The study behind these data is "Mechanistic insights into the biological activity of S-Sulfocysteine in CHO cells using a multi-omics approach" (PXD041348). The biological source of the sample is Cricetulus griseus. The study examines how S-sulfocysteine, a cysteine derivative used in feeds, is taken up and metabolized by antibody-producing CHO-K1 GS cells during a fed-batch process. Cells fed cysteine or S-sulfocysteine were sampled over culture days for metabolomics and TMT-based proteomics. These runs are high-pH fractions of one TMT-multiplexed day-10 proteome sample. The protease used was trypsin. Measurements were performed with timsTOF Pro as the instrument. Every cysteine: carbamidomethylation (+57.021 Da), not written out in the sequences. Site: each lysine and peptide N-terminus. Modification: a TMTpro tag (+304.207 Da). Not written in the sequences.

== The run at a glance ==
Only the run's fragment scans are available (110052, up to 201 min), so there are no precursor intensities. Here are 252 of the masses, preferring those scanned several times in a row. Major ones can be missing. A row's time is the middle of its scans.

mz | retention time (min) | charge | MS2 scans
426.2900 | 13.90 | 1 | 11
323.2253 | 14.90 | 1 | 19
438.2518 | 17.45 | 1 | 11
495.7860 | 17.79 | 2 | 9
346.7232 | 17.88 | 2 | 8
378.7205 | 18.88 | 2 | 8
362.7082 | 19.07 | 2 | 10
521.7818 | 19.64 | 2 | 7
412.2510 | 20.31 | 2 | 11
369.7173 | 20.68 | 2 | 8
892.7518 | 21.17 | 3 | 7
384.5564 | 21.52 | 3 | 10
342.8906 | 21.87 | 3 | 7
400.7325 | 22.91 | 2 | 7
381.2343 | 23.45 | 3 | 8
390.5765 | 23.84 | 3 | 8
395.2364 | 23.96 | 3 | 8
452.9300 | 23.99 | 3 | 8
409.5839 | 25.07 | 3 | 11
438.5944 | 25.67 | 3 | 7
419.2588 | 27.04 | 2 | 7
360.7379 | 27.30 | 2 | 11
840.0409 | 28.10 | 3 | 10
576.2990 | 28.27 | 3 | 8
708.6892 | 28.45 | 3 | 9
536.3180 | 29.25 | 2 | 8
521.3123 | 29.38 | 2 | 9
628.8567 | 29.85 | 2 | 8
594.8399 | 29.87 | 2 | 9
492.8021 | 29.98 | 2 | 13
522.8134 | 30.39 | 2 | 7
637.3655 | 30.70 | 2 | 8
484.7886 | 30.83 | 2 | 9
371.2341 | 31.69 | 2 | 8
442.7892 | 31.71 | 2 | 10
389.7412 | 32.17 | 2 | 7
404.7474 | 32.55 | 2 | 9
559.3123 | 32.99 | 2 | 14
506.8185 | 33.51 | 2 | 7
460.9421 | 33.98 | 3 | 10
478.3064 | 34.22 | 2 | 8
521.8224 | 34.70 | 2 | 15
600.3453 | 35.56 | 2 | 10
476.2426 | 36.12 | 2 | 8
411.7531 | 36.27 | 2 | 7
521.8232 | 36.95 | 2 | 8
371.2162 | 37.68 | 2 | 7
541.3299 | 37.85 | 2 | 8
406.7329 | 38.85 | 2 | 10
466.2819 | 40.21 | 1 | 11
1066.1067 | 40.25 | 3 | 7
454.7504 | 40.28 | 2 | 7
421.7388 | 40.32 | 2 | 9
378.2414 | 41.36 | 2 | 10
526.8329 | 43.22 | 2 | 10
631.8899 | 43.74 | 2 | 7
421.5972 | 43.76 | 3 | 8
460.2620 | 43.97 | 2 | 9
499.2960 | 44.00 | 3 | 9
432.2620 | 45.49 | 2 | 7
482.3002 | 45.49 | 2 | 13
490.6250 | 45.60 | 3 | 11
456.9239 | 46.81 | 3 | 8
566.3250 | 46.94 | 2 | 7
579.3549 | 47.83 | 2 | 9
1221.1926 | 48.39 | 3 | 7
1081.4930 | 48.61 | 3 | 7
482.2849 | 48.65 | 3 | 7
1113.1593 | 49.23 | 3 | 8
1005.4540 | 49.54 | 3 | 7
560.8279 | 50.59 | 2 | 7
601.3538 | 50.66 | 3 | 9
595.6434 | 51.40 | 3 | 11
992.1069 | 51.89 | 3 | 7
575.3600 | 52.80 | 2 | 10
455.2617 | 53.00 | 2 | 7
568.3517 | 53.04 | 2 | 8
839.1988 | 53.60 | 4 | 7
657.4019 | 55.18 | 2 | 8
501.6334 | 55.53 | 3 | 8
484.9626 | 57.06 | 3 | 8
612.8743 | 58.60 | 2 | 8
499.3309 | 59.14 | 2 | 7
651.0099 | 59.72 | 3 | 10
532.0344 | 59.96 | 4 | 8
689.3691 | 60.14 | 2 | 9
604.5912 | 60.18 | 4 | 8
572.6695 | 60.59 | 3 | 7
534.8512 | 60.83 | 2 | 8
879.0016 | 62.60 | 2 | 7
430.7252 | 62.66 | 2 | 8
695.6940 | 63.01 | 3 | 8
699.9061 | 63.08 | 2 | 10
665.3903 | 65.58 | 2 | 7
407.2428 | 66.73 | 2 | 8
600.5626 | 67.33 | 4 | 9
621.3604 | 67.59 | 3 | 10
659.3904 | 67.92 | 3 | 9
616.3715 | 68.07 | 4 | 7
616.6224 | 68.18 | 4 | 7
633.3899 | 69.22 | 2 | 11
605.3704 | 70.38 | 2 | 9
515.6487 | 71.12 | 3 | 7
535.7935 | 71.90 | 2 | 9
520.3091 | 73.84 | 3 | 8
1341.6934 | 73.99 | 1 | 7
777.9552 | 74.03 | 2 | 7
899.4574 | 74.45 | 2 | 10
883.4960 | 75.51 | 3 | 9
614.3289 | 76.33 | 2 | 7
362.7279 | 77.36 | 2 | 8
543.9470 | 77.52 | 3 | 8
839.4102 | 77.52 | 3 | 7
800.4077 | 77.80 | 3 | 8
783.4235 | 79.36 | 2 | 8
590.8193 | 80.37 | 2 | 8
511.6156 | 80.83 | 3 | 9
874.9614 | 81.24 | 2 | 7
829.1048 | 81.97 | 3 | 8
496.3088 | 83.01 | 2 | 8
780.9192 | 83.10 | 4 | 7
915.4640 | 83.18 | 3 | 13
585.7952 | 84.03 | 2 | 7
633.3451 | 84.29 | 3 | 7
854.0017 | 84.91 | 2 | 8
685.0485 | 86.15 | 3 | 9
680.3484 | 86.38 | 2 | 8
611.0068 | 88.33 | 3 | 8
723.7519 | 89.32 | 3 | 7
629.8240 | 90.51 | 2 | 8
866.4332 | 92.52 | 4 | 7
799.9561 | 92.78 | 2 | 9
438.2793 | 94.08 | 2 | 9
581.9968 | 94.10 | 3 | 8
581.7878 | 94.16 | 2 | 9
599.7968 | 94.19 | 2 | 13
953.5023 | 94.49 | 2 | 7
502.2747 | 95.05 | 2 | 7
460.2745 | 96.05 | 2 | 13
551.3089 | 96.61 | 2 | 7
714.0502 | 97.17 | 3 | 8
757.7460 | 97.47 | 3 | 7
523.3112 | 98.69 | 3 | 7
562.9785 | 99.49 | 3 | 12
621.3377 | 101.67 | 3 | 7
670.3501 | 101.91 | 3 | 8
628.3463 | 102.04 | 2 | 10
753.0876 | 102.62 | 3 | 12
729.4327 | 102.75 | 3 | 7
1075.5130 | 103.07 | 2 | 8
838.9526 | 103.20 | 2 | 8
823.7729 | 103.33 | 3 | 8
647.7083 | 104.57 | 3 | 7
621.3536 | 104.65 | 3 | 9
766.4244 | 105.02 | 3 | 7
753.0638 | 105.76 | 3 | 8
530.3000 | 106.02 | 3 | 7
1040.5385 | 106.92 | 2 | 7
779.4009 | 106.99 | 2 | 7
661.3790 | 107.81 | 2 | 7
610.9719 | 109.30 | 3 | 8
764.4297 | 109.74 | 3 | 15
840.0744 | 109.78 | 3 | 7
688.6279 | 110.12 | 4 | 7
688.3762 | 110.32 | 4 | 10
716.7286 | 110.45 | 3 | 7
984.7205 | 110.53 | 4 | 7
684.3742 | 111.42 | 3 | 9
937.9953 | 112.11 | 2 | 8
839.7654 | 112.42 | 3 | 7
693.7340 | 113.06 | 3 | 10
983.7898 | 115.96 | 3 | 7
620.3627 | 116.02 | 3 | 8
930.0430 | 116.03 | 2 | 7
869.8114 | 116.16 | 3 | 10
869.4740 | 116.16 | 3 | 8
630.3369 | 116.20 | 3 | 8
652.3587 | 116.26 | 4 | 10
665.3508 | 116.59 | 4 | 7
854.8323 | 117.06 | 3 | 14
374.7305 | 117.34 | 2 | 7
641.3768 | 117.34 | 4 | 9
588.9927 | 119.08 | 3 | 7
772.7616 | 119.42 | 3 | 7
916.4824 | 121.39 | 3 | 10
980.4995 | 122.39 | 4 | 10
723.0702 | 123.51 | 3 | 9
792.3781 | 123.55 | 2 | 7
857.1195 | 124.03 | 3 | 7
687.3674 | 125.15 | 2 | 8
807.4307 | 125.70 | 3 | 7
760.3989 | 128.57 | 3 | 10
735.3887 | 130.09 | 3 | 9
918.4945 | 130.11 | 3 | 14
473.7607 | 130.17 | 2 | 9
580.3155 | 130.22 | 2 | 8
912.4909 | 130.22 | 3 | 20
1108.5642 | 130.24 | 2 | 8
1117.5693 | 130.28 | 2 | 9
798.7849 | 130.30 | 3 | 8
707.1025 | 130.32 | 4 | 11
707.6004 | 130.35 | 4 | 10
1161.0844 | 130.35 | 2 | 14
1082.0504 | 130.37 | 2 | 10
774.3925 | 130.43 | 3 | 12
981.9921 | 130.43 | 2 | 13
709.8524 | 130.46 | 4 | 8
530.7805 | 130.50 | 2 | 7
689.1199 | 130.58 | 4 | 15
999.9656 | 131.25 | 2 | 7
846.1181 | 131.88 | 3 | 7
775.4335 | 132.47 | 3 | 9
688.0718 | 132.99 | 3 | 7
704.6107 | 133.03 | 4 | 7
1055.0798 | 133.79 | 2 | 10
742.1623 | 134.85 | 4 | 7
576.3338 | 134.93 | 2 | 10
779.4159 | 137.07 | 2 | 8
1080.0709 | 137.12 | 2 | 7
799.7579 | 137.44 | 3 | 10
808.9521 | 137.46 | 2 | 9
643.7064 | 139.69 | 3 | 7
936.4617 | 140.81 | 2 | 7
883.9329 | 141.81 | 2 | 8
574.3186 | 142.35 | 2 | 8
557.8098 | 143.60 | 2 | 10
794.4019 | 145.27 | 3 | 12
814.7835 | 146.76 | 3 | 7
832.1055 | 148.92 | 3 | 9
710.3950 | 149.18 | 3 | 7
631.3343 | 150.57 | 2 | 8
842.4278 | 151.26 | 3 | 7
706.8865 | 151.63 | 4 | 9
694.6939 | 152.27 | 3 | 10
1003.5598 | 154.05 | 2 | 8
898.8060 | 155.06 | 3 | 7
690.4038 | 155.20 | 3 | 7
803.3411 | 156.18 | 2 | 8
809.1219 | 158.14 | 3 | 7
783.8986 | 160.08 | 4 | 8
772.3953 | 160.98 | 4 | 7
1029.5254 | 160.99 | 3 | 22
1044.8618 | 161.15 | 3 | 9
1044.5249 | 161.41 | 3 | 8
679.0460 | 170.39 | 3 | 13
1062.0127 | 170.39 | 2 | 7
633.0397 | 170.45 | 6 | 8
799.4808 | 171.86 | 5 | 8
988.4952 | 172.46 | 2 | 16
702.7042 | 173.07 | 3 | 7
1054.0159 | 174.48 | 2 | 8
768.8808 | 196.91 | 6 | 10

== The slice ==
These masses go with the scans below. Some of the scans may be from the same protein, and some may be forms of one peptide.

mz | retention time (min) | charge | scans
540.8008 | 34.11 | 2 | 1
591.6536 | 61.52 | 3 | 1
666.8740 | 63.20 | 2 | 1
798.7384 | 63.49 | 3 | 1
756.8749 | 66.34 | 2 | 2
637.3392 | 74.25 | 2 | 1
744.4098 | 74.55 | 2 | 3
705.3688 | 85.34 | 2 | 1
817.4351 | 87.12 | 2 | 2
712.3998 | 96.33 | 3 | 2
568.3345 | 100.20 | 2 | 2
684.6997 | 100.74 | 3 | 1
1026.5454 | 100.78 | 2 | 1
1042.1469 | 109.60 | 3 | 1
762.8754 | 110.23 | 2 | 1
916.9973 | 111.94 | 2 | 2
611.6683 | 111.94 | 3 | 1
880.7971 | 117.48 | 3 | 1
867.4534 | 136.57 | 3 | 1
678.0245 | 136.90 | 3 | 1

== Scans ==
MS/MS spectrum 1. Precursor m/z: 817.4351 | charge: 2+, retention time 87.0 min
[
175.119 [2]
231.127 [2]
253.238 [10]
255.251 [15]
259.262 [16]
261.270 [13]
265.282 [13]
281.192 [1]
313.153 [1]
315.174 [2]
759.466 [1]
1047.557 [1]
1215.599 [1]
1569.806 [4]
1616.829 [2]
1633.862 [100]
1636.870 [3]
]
Annotation: 175.119: y1 +R | 1215.599: y11 | 759.466: b4 | 1047.557: b7 +CGA | 1633.862: precursor
ID: NLNLCGAPSEVR
Confidence in the match: probable, 90%

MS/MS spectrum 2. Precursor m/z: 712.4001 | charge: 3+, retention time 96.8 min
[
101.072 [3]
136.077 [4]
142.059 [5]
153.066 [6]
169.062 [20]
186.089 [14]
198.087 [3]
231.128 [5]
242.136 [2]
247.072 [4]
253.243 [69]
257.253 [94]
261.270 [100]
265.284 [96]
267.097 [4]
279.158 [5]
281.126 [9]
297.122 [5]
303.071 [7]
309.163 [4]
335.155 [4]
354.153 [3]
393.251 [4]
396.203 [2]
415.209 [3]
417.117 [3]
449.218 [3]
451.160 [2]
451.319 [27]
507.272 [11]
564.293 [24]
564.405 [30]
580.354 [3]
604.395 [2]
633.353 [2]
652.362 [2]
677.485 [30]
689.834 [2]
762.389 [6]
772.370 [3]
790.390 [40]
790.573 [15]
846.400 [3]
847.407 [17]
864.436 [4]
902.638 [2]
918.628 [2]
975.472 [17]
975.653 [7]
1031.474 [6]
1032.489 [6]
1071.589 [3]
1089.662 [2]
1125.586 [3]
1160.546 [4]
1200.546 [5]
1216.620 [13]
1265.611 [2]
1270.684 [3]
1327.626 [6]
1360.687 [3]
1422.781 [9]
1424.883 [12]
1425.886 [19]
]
Annotation: 451.319: y1 +K | 564.405: y2 +I | 677.485: y3 +L | 790.573: y4 +L | 918.628: y5 +Q | 975.653: y6 +G | 507.272: b2 +SD | 564.293: b3 +G | 790.390: b5 +PE | 847.407: b6 +G | 975.472: b7 +Q | 1032.489: b8 +G | 1160.546: b9 +Q | 772.370: b5-H2O | 1200.546: b10-NH3 | 1327.626: b11-H2O | 762.389: a5 | 101.072: Imm-Q
ID: SDGPEGQGQGQLLIK
Confidence in the match: secure, 99%

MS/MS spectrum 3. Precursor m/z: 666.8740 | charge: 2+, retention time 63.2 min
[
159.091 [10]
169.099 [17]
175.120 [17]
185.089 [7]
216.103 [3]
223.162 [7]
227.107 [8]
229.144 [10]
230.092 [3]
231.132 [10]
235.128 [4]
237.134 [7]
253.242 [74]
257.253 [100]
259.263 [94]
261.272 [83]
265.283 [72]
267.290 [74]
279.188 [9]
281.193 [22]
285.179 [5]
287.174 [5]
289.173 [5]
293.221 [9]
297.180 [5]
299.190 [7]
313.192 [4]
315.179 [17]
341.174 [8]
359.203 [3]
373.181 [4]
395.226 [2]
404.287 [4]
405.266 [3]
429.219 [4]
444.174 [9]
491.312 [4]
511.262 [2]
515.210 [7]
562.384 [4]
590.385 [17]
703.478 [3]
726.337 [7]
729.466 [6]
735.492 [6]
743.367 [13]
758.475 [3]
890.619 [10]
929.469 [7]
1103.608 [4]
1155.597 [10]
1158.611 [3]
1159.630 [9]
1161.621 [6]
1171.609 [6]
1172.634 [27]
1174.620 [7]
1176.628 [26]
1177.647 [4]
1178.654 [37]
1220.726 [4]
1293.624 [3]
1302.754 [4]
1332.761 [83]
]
Annotation: 175.120: y1 +R | 359.203: y3 +SP | 743.367: y7 | 929.469: y9 +SV | 404.287: b1 +V | 491.312: b2 +S | 590.385: b3 +V | 758.475: b5 +PA | 726.337: y7-NH3 | 562.384: a3
ID: VSVPASESPR
Confidence in the match: favoured, 70%

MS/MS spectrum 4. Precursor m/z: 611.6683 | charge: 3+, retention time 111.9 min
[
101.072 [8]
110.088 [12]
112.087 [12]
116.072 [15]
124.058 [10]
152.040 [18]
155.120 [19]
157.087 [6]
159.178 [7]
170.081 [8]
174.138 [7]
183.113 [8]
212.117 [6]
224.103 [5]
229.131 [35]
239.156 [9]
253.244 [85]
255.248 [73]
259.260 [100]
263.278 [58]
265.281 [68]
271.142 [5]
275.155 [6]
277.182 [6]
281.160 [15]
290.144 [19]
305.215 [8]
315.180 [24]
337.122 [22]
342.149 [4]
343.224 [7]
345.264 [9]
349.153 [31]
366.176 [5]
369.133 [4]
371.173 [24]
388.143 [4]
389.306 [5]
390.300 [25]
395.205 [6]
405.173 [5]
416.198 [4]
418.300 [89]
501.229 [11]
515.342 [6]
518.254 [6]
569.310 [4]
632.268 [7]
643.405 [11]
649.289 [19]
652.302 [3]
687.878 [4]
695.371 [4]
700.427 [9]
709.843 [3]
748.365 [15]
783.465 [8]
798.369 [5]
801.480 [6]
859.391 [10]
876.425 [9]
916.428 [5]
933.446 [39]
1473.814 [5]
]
Annotation: 290.144: y2 +DR | 405.173: y3 +D | 518.254: y4 +L | 649.289: y5 +M | 748.365: y6 +V | 876.425: y7 +Q | 933.446: y8 +G | 418.300: b1 +I | 515.342: b2 +P | 643.405: b3 +Q | 700.427: b4 +G | 801.480: b5 +T | 388.143: y3-NH3 | 501.229: y4-NH3 | 632.268: y5-NH3 | 366.176: y6-NH3^2 | 859.391: y7-NH3 | 916.428: y8-NH3 | 783.465: b5-H2O | 390.300: a1 | 416.198: int GQVM | 101.072: Imm-Q | 112.087: Imm-R-NH3 | 305.215: intact tag
ID: IPQGTVGQVMLDDR
Confidence in the match: secure, 99%

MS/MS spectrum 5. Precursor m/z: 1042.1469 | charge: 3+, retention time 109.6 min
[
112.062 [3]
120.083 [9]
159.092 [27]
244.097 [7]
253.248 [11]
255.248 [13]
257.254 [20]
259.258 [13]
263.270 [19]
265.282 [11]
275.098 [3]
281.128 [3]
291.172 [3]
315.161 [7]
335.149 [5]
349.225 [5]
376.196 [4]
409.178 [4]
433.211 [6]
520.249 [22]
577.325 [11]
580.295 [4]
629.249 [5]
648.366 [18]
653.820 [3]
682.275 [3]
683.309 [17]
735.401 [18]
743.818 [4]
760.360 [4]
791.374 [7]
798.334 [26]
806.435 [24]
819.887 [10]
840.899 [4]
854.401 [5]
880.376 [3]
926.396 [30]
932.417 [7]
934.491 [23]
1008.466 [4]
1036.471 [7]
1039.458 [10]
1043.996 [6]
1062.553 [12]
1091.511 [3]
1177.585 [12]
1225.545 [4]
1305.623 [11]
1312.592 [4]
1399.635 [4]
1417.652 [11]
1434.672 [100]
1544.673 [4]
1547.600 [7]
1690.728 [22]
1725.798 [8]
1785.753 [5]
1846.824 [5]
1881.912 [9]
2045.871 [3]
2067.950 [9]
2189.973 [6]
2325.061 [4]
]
Annotation: 376.196: y4 | 433.211: y5 +G | 520.249: y6 +S | 683.309: y7 +Y | 798.334: y8 +D | 926.396: y9 +Q | 1225.545: y11 +WL | 1312.592: y12 +S | 1399.635: y13 +S | 743.818: y14^2 +S | 1690.728: y16 +FG | 577.325: b3 +GSQ | 648.366: b4 +A | 735.401: b5 +S | 806.435: b6 +A | 934.491: b7 +Q | 1062.553: b8 +Q | 1177.585: b9 +D | 1305.623: b10 +Q | 1434.672: b11 +E | 1725.798: b14 +FGS | 2045.871: y19-NH3 | 1417.652: b11-NH3 | 2067.950: b17-H2O | 1036.471: precursor-NH3^3 | 120.083: Imm-F | 159.092: Imm-W
ID: GSQASAQQDQEFGSSSWLQDYSGGGSR
Confidence in the match: secure, 99%

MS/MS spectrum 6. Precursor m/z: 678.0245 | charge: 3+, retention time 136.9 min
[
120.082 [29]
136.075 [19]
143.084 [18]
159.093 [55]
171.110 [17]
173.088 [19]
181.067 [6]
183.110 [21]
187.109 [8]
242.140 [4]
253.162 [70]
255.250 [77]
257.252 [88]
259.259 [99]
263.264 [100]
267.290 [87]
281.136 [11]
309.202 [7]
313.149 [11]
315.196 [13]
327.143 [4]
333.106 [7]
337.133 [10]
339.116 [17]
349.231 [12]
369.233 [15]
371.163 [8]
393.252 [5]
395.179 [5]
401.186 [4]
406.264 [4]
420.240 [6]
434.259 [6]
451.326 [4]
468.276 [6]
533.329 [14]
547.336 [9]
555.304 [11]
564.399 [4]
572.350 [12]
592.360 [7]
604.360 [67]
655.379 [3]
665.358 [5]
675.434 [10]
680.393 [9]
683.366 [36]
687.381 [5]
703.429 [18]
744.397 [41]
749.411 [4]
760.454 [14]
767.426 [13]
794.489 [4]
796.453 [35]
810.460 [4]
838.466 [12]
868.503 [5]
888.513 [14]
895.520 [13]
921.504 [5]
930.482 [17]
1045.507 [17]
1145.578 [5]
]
Annotation: 572.350: y5 | 687.381: y6 +D | 744.397: y7 +G | 930.482: y8 +W | 1045.507: y9 +D | 434.259: b1 +E | 547.336: b2 +L | 604.360: b3 +G | 703.429: b4 +V | 760.454: b5 +G | 888.513: b6 +Q | 406.264: a1 | 675.434: a4 | 159.093: Imm-W
ID: ELGVGQVDWGDNLGLR
Confidence in the match: probable, 90%

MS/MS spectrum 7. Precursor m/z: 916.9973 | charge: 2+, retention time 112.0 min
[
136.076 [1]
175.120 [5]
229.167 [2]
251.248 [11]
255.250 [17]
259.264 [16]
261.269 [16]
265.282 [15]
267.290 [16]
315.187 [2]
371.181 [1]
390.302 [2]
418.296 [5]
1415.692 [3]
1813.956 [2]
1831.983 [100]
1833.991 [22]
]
Annotation: 175.120: y1 +R | 1415.692: y13 | 418.296: b1 +I | 390.302: a1
ID: IPQGTVGQVMLDDR
Confidence in the match: uncertain, 60%

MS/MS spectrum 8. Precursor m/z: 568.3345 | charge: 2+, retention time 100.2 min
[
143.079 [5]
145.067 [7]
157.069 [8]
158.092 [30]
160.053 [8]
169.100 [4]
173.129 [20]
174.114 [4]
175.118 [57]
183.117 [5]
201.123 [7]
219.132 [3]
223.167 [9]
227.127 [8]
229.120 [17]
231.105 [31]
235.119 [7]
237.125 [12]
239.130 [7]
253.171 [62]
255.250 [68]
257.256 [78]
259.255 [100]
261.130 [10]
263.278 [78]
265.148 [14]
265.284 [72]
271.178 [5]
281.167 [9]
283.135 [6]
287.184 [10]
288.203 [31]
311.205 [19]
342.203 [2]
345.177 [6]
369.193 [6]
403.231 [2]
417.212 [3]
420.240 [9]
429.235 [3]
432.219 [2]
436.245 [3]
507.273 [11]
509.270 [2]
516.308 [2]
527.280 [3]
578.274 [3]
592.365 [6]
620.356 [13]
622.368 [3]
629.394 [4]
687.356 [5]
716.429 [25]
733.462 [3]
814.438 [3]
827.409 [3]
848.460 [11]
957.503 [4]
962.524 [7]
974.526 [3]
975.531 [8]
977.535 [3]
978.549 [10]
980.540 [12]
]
Annotation: 175.118: y1 +R | 288.203: y2 +I | 403.231: y3 +D | 516.308: y4 +L | 629.394: y5 +L | 716.429: y6 +S | 420.240: b1 +D | 507.273: b2 +S | 620.356: b3 +L | 848.460: b5 +LD | 158.092: y1-NH3 | 271.178: y2-NH3 | 592.365: a3 | 342.203: int LLD | 429.235: int SLLD
ID: DSLLDIR
Confidence in the match: secure, 99%

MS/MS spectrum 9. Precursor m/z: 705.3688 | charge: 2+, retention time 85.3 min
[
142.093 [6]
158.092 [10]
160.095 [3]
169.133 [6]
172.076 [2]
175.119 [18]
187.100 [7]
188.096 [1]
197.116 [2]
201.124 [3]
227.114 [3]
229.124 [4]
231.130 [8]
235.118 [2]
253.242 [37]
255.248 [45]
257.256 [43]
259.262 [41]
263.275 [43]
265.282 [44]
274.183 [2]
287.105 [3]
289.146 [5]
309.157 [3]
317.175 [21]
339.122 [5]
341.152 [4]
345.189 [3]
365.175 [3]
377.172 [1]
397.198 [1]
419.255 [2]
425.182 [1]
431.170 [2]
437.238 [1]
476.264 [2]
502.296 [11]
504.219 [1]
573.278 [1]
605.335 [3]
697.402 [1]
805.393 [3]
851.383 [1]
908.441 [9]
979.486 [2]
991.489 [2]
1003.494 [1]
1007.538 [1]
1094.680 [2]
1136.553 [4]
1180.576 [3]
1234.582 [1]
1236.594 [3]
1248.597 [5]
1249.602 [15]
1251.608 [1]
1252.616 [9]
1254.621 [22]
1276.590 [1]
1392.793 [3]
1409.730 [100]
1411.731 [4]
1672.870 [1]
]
Annotation: 175.119: y1 +R | 274.183: y2 +V | 502.296: y4 +VE | 805.393: y7 +TSD | 991.489: y8 +W | 419.255: b1 +N | 605.335: b2 +W | 908.441: b5 +TSD | 1136.553: b7 +VE | 158.092: y1-NH3 | 1409.730: precursor
ID: NWTSDVEVR
Confidence in the match: probable, 90%

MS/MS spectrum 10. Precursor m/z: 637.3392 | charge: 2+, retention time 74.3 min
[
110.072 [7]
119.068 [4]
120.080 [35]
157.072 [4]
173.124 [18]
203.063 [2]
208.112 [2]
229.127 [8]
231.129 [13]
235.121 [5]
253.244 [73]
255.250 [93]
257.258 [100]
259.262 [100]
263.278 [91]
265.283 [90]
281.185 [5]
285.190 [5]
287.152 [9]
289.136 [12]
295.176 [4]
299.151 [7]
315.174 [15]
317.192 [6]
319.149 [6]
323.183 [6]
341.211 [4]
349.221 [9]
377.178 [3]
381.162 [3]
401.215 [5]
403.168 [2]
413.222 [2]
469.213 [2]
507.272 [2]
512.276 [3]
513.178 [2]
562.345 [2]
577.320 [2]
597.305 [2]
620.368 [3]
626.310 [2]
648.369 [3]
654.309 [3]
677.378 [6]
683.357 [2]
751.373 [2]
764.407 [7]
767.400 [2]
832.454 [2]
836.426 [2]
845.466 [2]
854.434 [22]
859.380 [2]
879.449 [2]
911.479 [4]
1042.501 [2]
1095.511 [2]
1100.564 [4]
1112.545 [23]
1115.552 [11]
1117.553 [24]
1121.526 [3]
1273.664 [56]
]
Annotation: 597.305: y5 | 299.151: y5^2 | 654.309: y6 +G | 767.400: y7 +L | 854.434: y8 +S | 507.272: b2 +DS | 677.378: b4 +LG | 764.407: b5 +S | 911.479: b6 +F | 319.149: y6-NH3^2 | 836.426: y8-H2O | 1273.664: precursor | 120.080: Imm-F
ID: DSLGSFSTR
Confidence in the match: probable, 90%

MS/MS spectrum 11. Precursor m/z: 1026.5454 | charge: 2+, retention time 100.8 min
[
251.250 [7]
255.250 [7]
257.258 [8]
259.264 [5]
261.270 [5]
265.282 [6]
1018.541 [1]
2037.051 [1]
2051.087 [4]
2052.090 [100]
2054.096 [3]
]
Annotation: 2052.090: precursor
ID: ESLTQAVGLSTQAEGTR
Confidence in the match: uncertain, 60%

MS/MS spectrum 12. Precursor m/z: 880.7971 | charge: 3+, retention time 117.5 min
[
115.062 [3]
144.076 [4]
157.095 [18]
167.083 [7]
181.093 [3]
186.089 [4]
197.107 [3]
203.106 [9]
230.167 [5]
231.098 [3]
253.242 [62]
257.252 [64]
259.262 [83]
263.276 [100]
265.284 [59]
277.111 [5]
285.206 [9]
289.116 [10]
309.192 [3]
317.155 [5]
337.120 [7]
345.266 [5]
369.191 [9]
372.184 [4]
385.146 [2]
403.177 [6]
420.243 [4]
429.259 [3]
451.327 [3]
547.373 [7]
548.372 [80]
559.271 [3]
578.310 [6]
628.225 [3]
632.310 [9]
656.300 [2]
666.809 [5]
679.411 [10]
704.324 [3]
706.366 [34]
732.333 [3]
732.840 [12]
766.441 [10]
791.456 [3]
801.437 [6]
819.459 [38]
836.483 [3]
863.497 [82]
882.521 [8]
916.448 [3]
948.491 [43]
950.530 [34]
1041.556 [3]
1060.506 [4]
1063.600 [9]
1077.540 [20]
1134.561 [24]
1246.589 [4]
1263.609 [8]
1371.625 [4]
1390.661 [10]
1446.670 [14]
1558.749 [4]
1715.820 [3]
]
Annotation: 451.327: y1 +K | 548.372: y2 +P | 679.411: y3 +M | 766.441: y4 +S | 863.497: y5 +P | 950.530: y6 +S | 1063.600: y7 +L | 420.243: b1 +D | 578.310: b3 +TG | 706.366: b4 +Q | 819.459: b5 +L | 948.491: b6 +E | 1077.540: b7 +E | 1134.561: b8 +G | 1263.609: b9 +E | 801.437: b5-H2O | 1060.506: b7-NH3 | 1246.589: b9-NH3 | 1446.670: b12-H2O | 791.456: a5 | 186.089: int GQ
ID: DTGQLEEGESGGLLSPSMPK
Confidence in the match: secure, 99%

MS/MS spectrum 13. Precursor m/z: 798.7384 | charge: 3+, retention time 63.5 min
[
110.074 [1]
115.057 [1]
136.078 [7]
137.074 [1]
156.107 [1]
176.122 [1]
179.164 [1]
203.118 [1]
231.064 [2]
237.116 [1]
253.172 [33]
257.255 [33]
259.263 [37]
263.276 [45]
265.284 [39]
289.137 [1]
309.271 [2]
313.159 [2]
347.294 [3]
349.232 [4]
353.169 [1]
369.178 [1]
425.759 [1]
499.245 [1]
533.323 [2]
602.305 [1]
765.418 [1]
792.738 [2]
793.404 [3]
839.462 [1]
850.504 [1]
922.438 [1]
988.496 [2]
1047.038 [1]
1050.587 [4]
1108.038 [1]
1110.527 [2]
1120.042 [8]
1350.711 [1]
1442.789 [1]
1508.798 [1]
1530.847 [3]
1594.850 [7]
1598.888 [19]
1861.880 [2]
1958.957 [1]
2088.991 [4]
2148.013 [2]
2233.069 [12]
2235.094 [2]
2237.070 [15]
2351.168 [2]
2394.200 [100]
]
Annotation: 850.504: y4 | 425.759: y4^2 | 1050.587: y6 +AE | 1861.880: y14 | 533.323: b2 +DL | 922.438: y14-H2O^2 | 792.738: precursor-H2O^3 | 2394.200: precursor | 136.078: Imm-Y
ID: DLSSGYSSQDAEKQDR
Confidence in the match: uncertain, 60%

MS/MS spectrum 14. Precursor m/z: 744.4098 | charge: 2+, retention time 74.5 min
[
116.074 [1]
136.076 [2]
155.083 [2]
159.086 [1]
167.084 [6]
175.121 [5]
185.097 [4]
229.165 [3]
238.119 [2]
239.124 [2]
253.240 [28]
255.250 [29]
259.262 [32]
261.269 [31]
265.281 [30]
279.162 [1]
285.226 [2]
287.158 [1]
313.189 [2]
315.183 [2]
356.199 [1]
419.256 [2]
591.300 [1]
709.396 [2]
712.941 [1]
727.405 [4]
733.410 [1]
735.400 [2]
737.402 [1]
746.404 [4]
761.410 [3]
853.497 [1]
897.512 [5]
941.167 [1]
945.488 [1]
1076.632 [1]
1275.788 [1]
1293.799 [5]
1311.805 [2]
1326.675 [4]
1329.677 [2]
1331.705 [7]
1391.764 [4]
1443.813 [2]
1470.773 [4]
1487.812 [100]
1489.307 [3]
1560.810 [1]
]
Annotation: 175.121: y1 +R | 727.405: y7 | 897.512: y9 +GL | 419.256: b1 +N | 591.300: b3 +GD | 761.410: b5 +GL | 945.488: b7 +PS | 356.199: y3-NH3 | 709.396: y7-H2O | 733.410: a5 | 735.400: precursor-H2O^2 | 1487.812: precursor
ID: NGDGLPSAVTPR
Confidence in the match: probable, 90%

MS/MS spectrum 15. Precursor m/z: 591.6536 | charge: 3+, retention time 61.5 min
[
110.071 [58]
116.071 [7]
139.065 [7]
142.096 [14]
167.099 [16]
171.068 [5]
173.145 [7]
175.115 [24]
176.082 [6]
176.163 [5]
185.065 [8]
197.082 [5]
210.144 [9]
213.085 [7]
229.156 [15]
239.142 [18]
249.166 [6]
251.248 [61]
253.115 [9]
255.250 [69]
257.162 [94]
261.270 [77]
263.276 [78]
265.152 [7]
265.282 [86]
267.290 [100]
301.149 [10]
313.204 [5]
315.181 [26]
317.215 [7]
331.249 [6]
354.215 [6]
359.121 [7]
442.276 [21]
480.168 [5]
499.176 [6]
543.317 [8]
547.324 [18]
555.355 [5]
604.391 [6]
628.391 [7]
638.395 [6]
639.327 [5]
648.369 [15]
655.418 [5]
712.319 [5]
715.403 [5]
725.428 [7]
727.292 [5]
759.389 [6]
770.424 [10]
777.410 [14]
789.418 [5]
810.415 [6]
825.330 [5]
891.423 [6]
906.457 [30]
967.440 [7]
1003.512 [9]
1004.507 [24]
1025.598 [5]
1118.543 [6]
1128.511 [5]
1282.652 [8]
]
Annotation: 547.324: y5 | 648.369: y6 +T | 777.410: y7 +E | 906.457: y8 +E | 1003.512: y9 +P | 442.276: b1 +H | 543.317: b2 +T | 257.162: y2-NH3 | 638.395: b3-H2O | 110.071: Imm-H
ID: HTLNPEETSSVVR
Confidence in the match: secure, 99%

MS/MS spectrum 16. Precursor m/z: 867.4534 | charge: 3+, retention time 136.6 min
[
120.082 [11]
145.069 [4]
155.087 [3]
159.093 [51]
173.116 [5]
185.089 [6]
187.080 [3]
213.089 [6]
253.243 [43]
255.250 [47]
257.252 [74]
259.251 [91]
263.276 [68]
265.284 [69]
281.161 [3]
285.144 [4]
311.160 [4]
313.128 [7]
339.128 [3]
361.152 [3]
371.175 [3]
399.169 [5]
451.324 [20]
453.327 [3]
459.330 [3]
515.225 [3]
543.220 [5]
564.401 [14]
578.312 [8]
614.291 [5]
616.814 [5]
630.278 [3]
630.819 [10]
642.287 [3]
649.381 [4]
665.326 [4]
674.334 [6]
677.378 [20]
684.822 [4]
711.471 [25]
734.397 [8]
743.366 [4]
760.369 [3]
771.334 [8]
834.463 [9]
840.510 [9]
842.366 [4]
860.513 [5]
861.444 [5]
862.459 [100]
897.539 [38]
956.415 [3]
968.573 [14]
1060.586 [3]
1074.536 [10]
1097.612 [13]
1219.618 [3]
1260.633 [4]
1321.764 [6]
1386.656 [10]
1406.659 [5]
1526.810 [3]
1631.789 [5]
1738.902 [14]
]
Annotation: 451.324: y1 +K | 564.401: y2 +L | 711.471: y3 +F | 840.510: y4 +E | 897.539: y5 +G | 968.573: y6 +A | 1097.612: y7 +E | 1526.810: y11 | 1738.902: y13 +PD | 578.312: b3 +ESG | 677.378: b4 +V | 734.397: b5 +G | 862.459: b6 +Q | 1074.536: b8 +PD | 1260.633: b9 +W | 1386.656: b11-H2O | 649.381: a4 | 834.463: a6 | 861.444: precursor-H2O^3 | 399.169: int PDW | 543.220: int PDWSG | 642.287: int PDWSGV | 120.082: Imm-F | 159.093: Imm-W
ID: ESGVGQPDWSGVEAGEFLK
Confidence in the match: secure, 99%

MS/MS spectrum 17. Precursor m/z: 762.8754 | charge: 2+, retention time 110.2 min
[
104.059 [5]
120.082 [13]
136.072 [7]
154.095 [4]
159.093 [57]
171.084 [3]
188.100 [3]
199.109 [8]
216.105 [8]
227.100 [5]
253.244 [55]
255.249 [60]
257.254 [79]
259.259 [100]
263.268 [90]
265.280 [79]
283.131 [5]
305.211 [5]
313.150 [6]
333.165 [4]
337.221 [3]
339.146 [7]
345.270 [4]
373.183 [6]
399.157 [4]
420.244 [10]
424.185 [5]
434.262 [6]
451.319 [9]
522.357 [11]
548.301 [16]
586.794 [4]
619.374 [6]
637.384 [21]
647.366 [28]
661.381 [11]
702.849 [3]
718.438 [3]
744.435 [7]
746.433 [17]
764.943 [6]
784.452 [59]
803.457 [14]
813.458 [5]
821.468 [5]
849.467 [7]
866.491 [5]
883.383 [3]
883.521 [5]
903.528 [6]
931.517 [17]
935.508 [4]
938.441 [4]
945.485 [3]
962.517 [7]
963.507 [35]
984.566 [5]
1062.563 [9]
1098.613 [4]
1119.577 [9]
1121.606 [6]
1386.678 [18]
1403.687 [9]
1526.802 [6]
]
Annotation: 434.262: b1 +E | 548.301: b2 +N | 647.366: b3 +V | 746.433: b4 +V | 803.457: b5 +G | 931.517: b6 +Q | 1062.563: b7 +M | 1119.577: b8 +G | 619.374: a3 | 718.438: a4 | 159.093: Imm-W
ID: ENVVGQMGWSN
Confidence in the match: favoured, 80%

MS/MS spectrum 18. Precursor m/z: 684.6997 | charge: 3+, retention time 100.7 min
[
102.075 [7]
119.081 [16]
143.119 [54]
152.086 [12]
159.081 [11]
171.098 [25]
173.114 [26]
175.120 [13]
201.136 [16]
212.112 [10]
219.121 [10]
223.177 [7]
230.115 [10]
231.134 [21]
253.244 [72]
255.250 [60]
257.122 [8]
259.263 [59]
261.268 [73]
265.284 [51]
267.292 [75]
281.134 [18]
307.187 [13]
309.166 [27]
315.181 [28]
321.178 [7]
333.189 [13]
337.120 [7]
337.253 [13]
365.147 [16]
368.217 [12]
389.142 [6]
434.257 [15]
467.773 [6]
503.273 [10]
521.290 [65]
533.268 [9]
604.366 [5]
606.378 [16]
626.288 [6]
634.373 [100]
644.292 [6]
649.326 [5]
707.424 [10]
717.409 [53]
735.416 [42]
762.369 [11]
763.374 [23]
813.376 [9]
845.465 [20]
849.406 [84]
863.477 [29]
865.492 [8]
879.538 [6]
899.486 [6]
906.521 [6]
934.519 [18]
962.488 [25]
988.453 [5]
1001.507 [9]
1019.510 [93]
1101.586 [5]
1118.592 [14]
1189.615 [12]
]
Annotation: 175.120: y1 +R | 333.189: y3 +GT | 533.268: y5 +AE | 762.369: y7 +TQ | 849.406: y8 +S | 962.488: y9 +L | 1019.510: y10 +G | 1118.592: y11 +V | 1189.615: y12 +A | 434.257: b1 +E | 521.290: b2 +S | 634.373: b3 +L | 735.416: b4 +T | 863.477: b5 +Q | 934.519: b6 +A | 315.181: y3-H2O | 644.292: y6-NH3 | 1001.507: y10-H2O | 503.273: b2-H2O | 717.409: b4-H2O | 845.465: b5-H2O | 606.378: a3 | 707.424: a4 | 906.521: a6 | 230.115: int TQ
ID: ESLTQAVGLSTQAEGTR
Confidence in the match: secure, 99%

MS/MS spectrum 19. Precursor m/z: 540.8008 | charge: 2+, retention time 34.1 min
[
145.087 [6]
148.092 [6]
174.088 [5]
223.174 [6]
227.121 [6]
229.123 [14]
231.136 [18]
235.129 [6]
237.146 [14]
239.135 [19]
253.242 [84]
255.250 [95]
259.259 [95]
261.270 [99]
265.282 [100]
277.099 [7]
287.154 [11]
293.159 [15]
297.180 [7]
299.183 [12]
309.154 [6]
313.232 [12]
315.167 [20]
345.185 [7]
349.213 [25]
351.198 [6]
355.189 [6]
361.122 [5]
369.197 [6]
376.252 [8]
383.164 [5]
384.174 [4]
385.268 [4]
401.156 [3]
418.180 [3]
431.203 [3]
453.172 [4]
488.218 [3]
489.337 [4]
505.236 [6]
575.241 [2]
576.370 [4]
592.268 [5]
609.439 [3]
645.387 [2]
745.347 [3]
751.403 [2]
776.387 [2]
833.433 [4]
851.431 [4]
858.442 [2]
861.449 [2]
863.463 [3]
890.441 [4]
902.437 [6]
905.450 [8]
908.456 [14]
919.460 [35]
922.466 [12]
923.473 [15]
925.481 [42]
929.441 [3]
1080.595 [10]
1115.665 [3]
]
Annotation: 505.236: y4 | 592.268: y5 +S | 376.252: b1 +A | 489.337: b2 +L | 576.370: b3 +S | 488.218: y4-NH3 | 575.241: y5-NH3 | 645.387: b4-H2O | 1080.595: precursor
ID: ALSSQDR
Confidence in the match: probable, 90%

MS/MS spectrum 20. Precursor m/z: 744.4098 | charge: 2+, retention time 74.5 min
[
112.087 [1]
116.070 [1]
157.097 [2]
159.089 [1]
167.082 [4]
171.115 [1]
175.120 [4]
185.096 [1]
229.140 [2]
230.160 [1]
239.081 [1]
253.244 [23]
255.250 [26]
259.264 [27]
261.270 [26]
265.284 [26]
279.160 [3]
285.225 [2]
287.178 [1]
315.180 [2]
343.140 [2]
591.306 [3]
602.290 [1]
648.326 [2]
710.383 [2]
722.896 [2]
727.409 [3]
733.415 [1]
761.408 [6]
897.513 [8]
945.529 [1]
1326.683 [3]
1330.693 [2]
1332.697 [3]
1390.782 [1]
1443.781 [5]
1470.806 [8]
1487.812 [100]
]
The same precursor as scan 14 and at about the same time. Shared peaks include that scan's b3, b5, y1, y7 and y9.
Annotation: 175.120: y1 +R | 727.409: y7 | 897.513: y9 +GL | 591.306: b3 +NGD | 648.326: b4 +G | 761.408: b5 +L | 710.383: y7-NH3 | 733.415: a5 | 1487.812: precursor | 112.087: Imm-R-NH3
ID: NGDGLPSAVTPR
Confidence in the match: probable, 90%

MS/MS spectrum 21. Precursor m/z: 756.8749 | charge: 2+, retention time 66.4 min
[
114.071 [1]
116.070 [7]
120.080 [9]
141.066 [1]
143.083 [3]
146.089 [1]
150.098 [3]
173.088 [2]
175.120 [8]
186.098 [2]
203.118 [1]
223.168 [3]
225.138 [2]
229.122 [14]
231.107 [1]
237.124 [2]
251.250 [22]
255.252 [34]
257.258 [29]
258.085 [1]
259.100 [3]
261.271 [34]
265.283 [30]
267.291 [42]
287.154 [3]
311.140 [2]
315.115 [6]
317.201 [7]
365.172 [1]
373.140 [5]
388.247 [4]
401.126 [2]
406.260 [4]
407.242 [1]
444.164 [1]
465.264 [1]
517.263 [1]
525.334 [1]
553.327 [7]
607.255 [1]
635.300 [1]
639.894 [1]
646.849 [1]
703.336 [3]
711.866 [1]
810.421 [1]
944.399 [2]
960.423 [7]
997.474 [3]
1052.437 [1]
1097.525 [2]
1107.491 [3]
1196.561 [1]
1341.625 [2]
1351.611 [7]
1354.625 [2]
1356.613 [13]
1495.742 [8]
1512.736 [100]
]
Annotation: 175.120: y1 +R | 517.263: y5 | 703.336: y7 +GE | 960.423: y9 +PC | 1107.491: y10 +F | 406.260: b1 +T | 553.327: b2 +F | 810.421: b4 +PC | 1196.561: b8 | 525.334: a2 | 120.080: Imm-F
ID: TFPCGEEAAAR
Confidence in the match: probable, 90%

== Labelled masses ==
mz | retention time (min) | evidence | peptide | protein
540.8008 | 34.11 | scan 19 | ALSSQDR | Tnks1bp1
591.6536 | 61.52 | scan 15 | HTLNPEETSSVVR | Nucleoporin NUP188 (A0A8C2MUP0)
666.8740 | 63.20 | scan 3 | VSVPASESPR (uncertain) | Tnks1bp1, if the peptide is right
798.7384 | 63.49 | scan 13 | DLSSGYSSQDAEKQDR (uncertain) | Tnks1bp1, if the peptide is right
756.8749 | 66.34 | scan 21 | TFPCGEEAAAR | Tnks1bp1
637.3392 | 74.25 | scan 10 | DSLGSFSTR | Tnks1bp1
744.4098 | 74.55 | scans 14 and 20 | NGDGLPSAVTPR | Nucleoporin NUP188 (A0A8C2MUP0)
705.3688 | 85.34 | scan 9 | NWTSDVEVR | Tnks1bp1
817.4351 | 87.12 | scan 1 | NLNLCGAPSEVR | Tnks1bp1
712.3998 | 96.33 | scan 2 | SDGPEGQGQGQLLIK | Nucleoporin NUP188 (A0A8C2MUP0)
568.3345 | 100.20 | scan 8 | DSLLDIR | Tnks1bp1
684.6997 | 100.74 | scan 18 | ESLTQAVGLSTQAEGTR | Nucleoporin NUP188 (A0A8C2MUP0)
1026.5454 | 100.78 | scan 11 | ESLTQAVGLSTQAEGTR (uncertain) | Nucleoporin NUP188 (A0A8C2MUP0), if the peptide is right
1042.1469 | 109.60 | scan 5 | GSQASAQQDQEFGSSSWLQDYSGGGSR | Tnks1bp1
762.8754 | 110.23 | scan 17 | ENVVGQMGWSN (uncertain) | Tnks1bp1, if the peptide is right
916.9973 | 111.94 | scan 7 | IPQGTVGQVMLDDR (uncertain) | Nucleoporin NUP188 (A0A8C2MUP0), if the peptide is right
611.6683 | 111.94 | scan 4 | IPQGTVGQVMLDDR | Nucleoporin NUP188 (A0A8C2MUP0)
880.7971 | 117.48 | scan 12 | DTGQLEEGESGGLLSPSMPK | Tnks1bp1
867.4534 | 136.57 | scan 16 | ESGVGQPDWSGVEAGEFLK | Tnks1bp1
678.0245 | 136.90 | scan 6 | ELGVGQVDWGDNLGLR | Tnks1bp1

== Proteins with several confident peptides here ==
- Scans 1, 5, 6, 8, 9, 10, 12, 16, 19 and 21: 10 peptides of 182 kDa tankyrase-1-binding protein (Tnks1bp1, A0A9J7JM77). These scans cover residues 390-400, 855-863, 909-949, 989-1008, 1200-1208, 1226-1244, 1277-1292 and 1323-1334 of its 1701 residues. Scans 3, 13 and 17 may belong here too.
- Scans 2, 4, 14, 15, 18 and 20: 5 peptides of Nucleoporin NUP188 (LOC100753702, A0A8C2MUP0). These scans cover residues 396-408, 578-591, 863-877, 1571-1582 and 1706-1722 of its 1826 residues. Scans 7 and 11 may belong here too.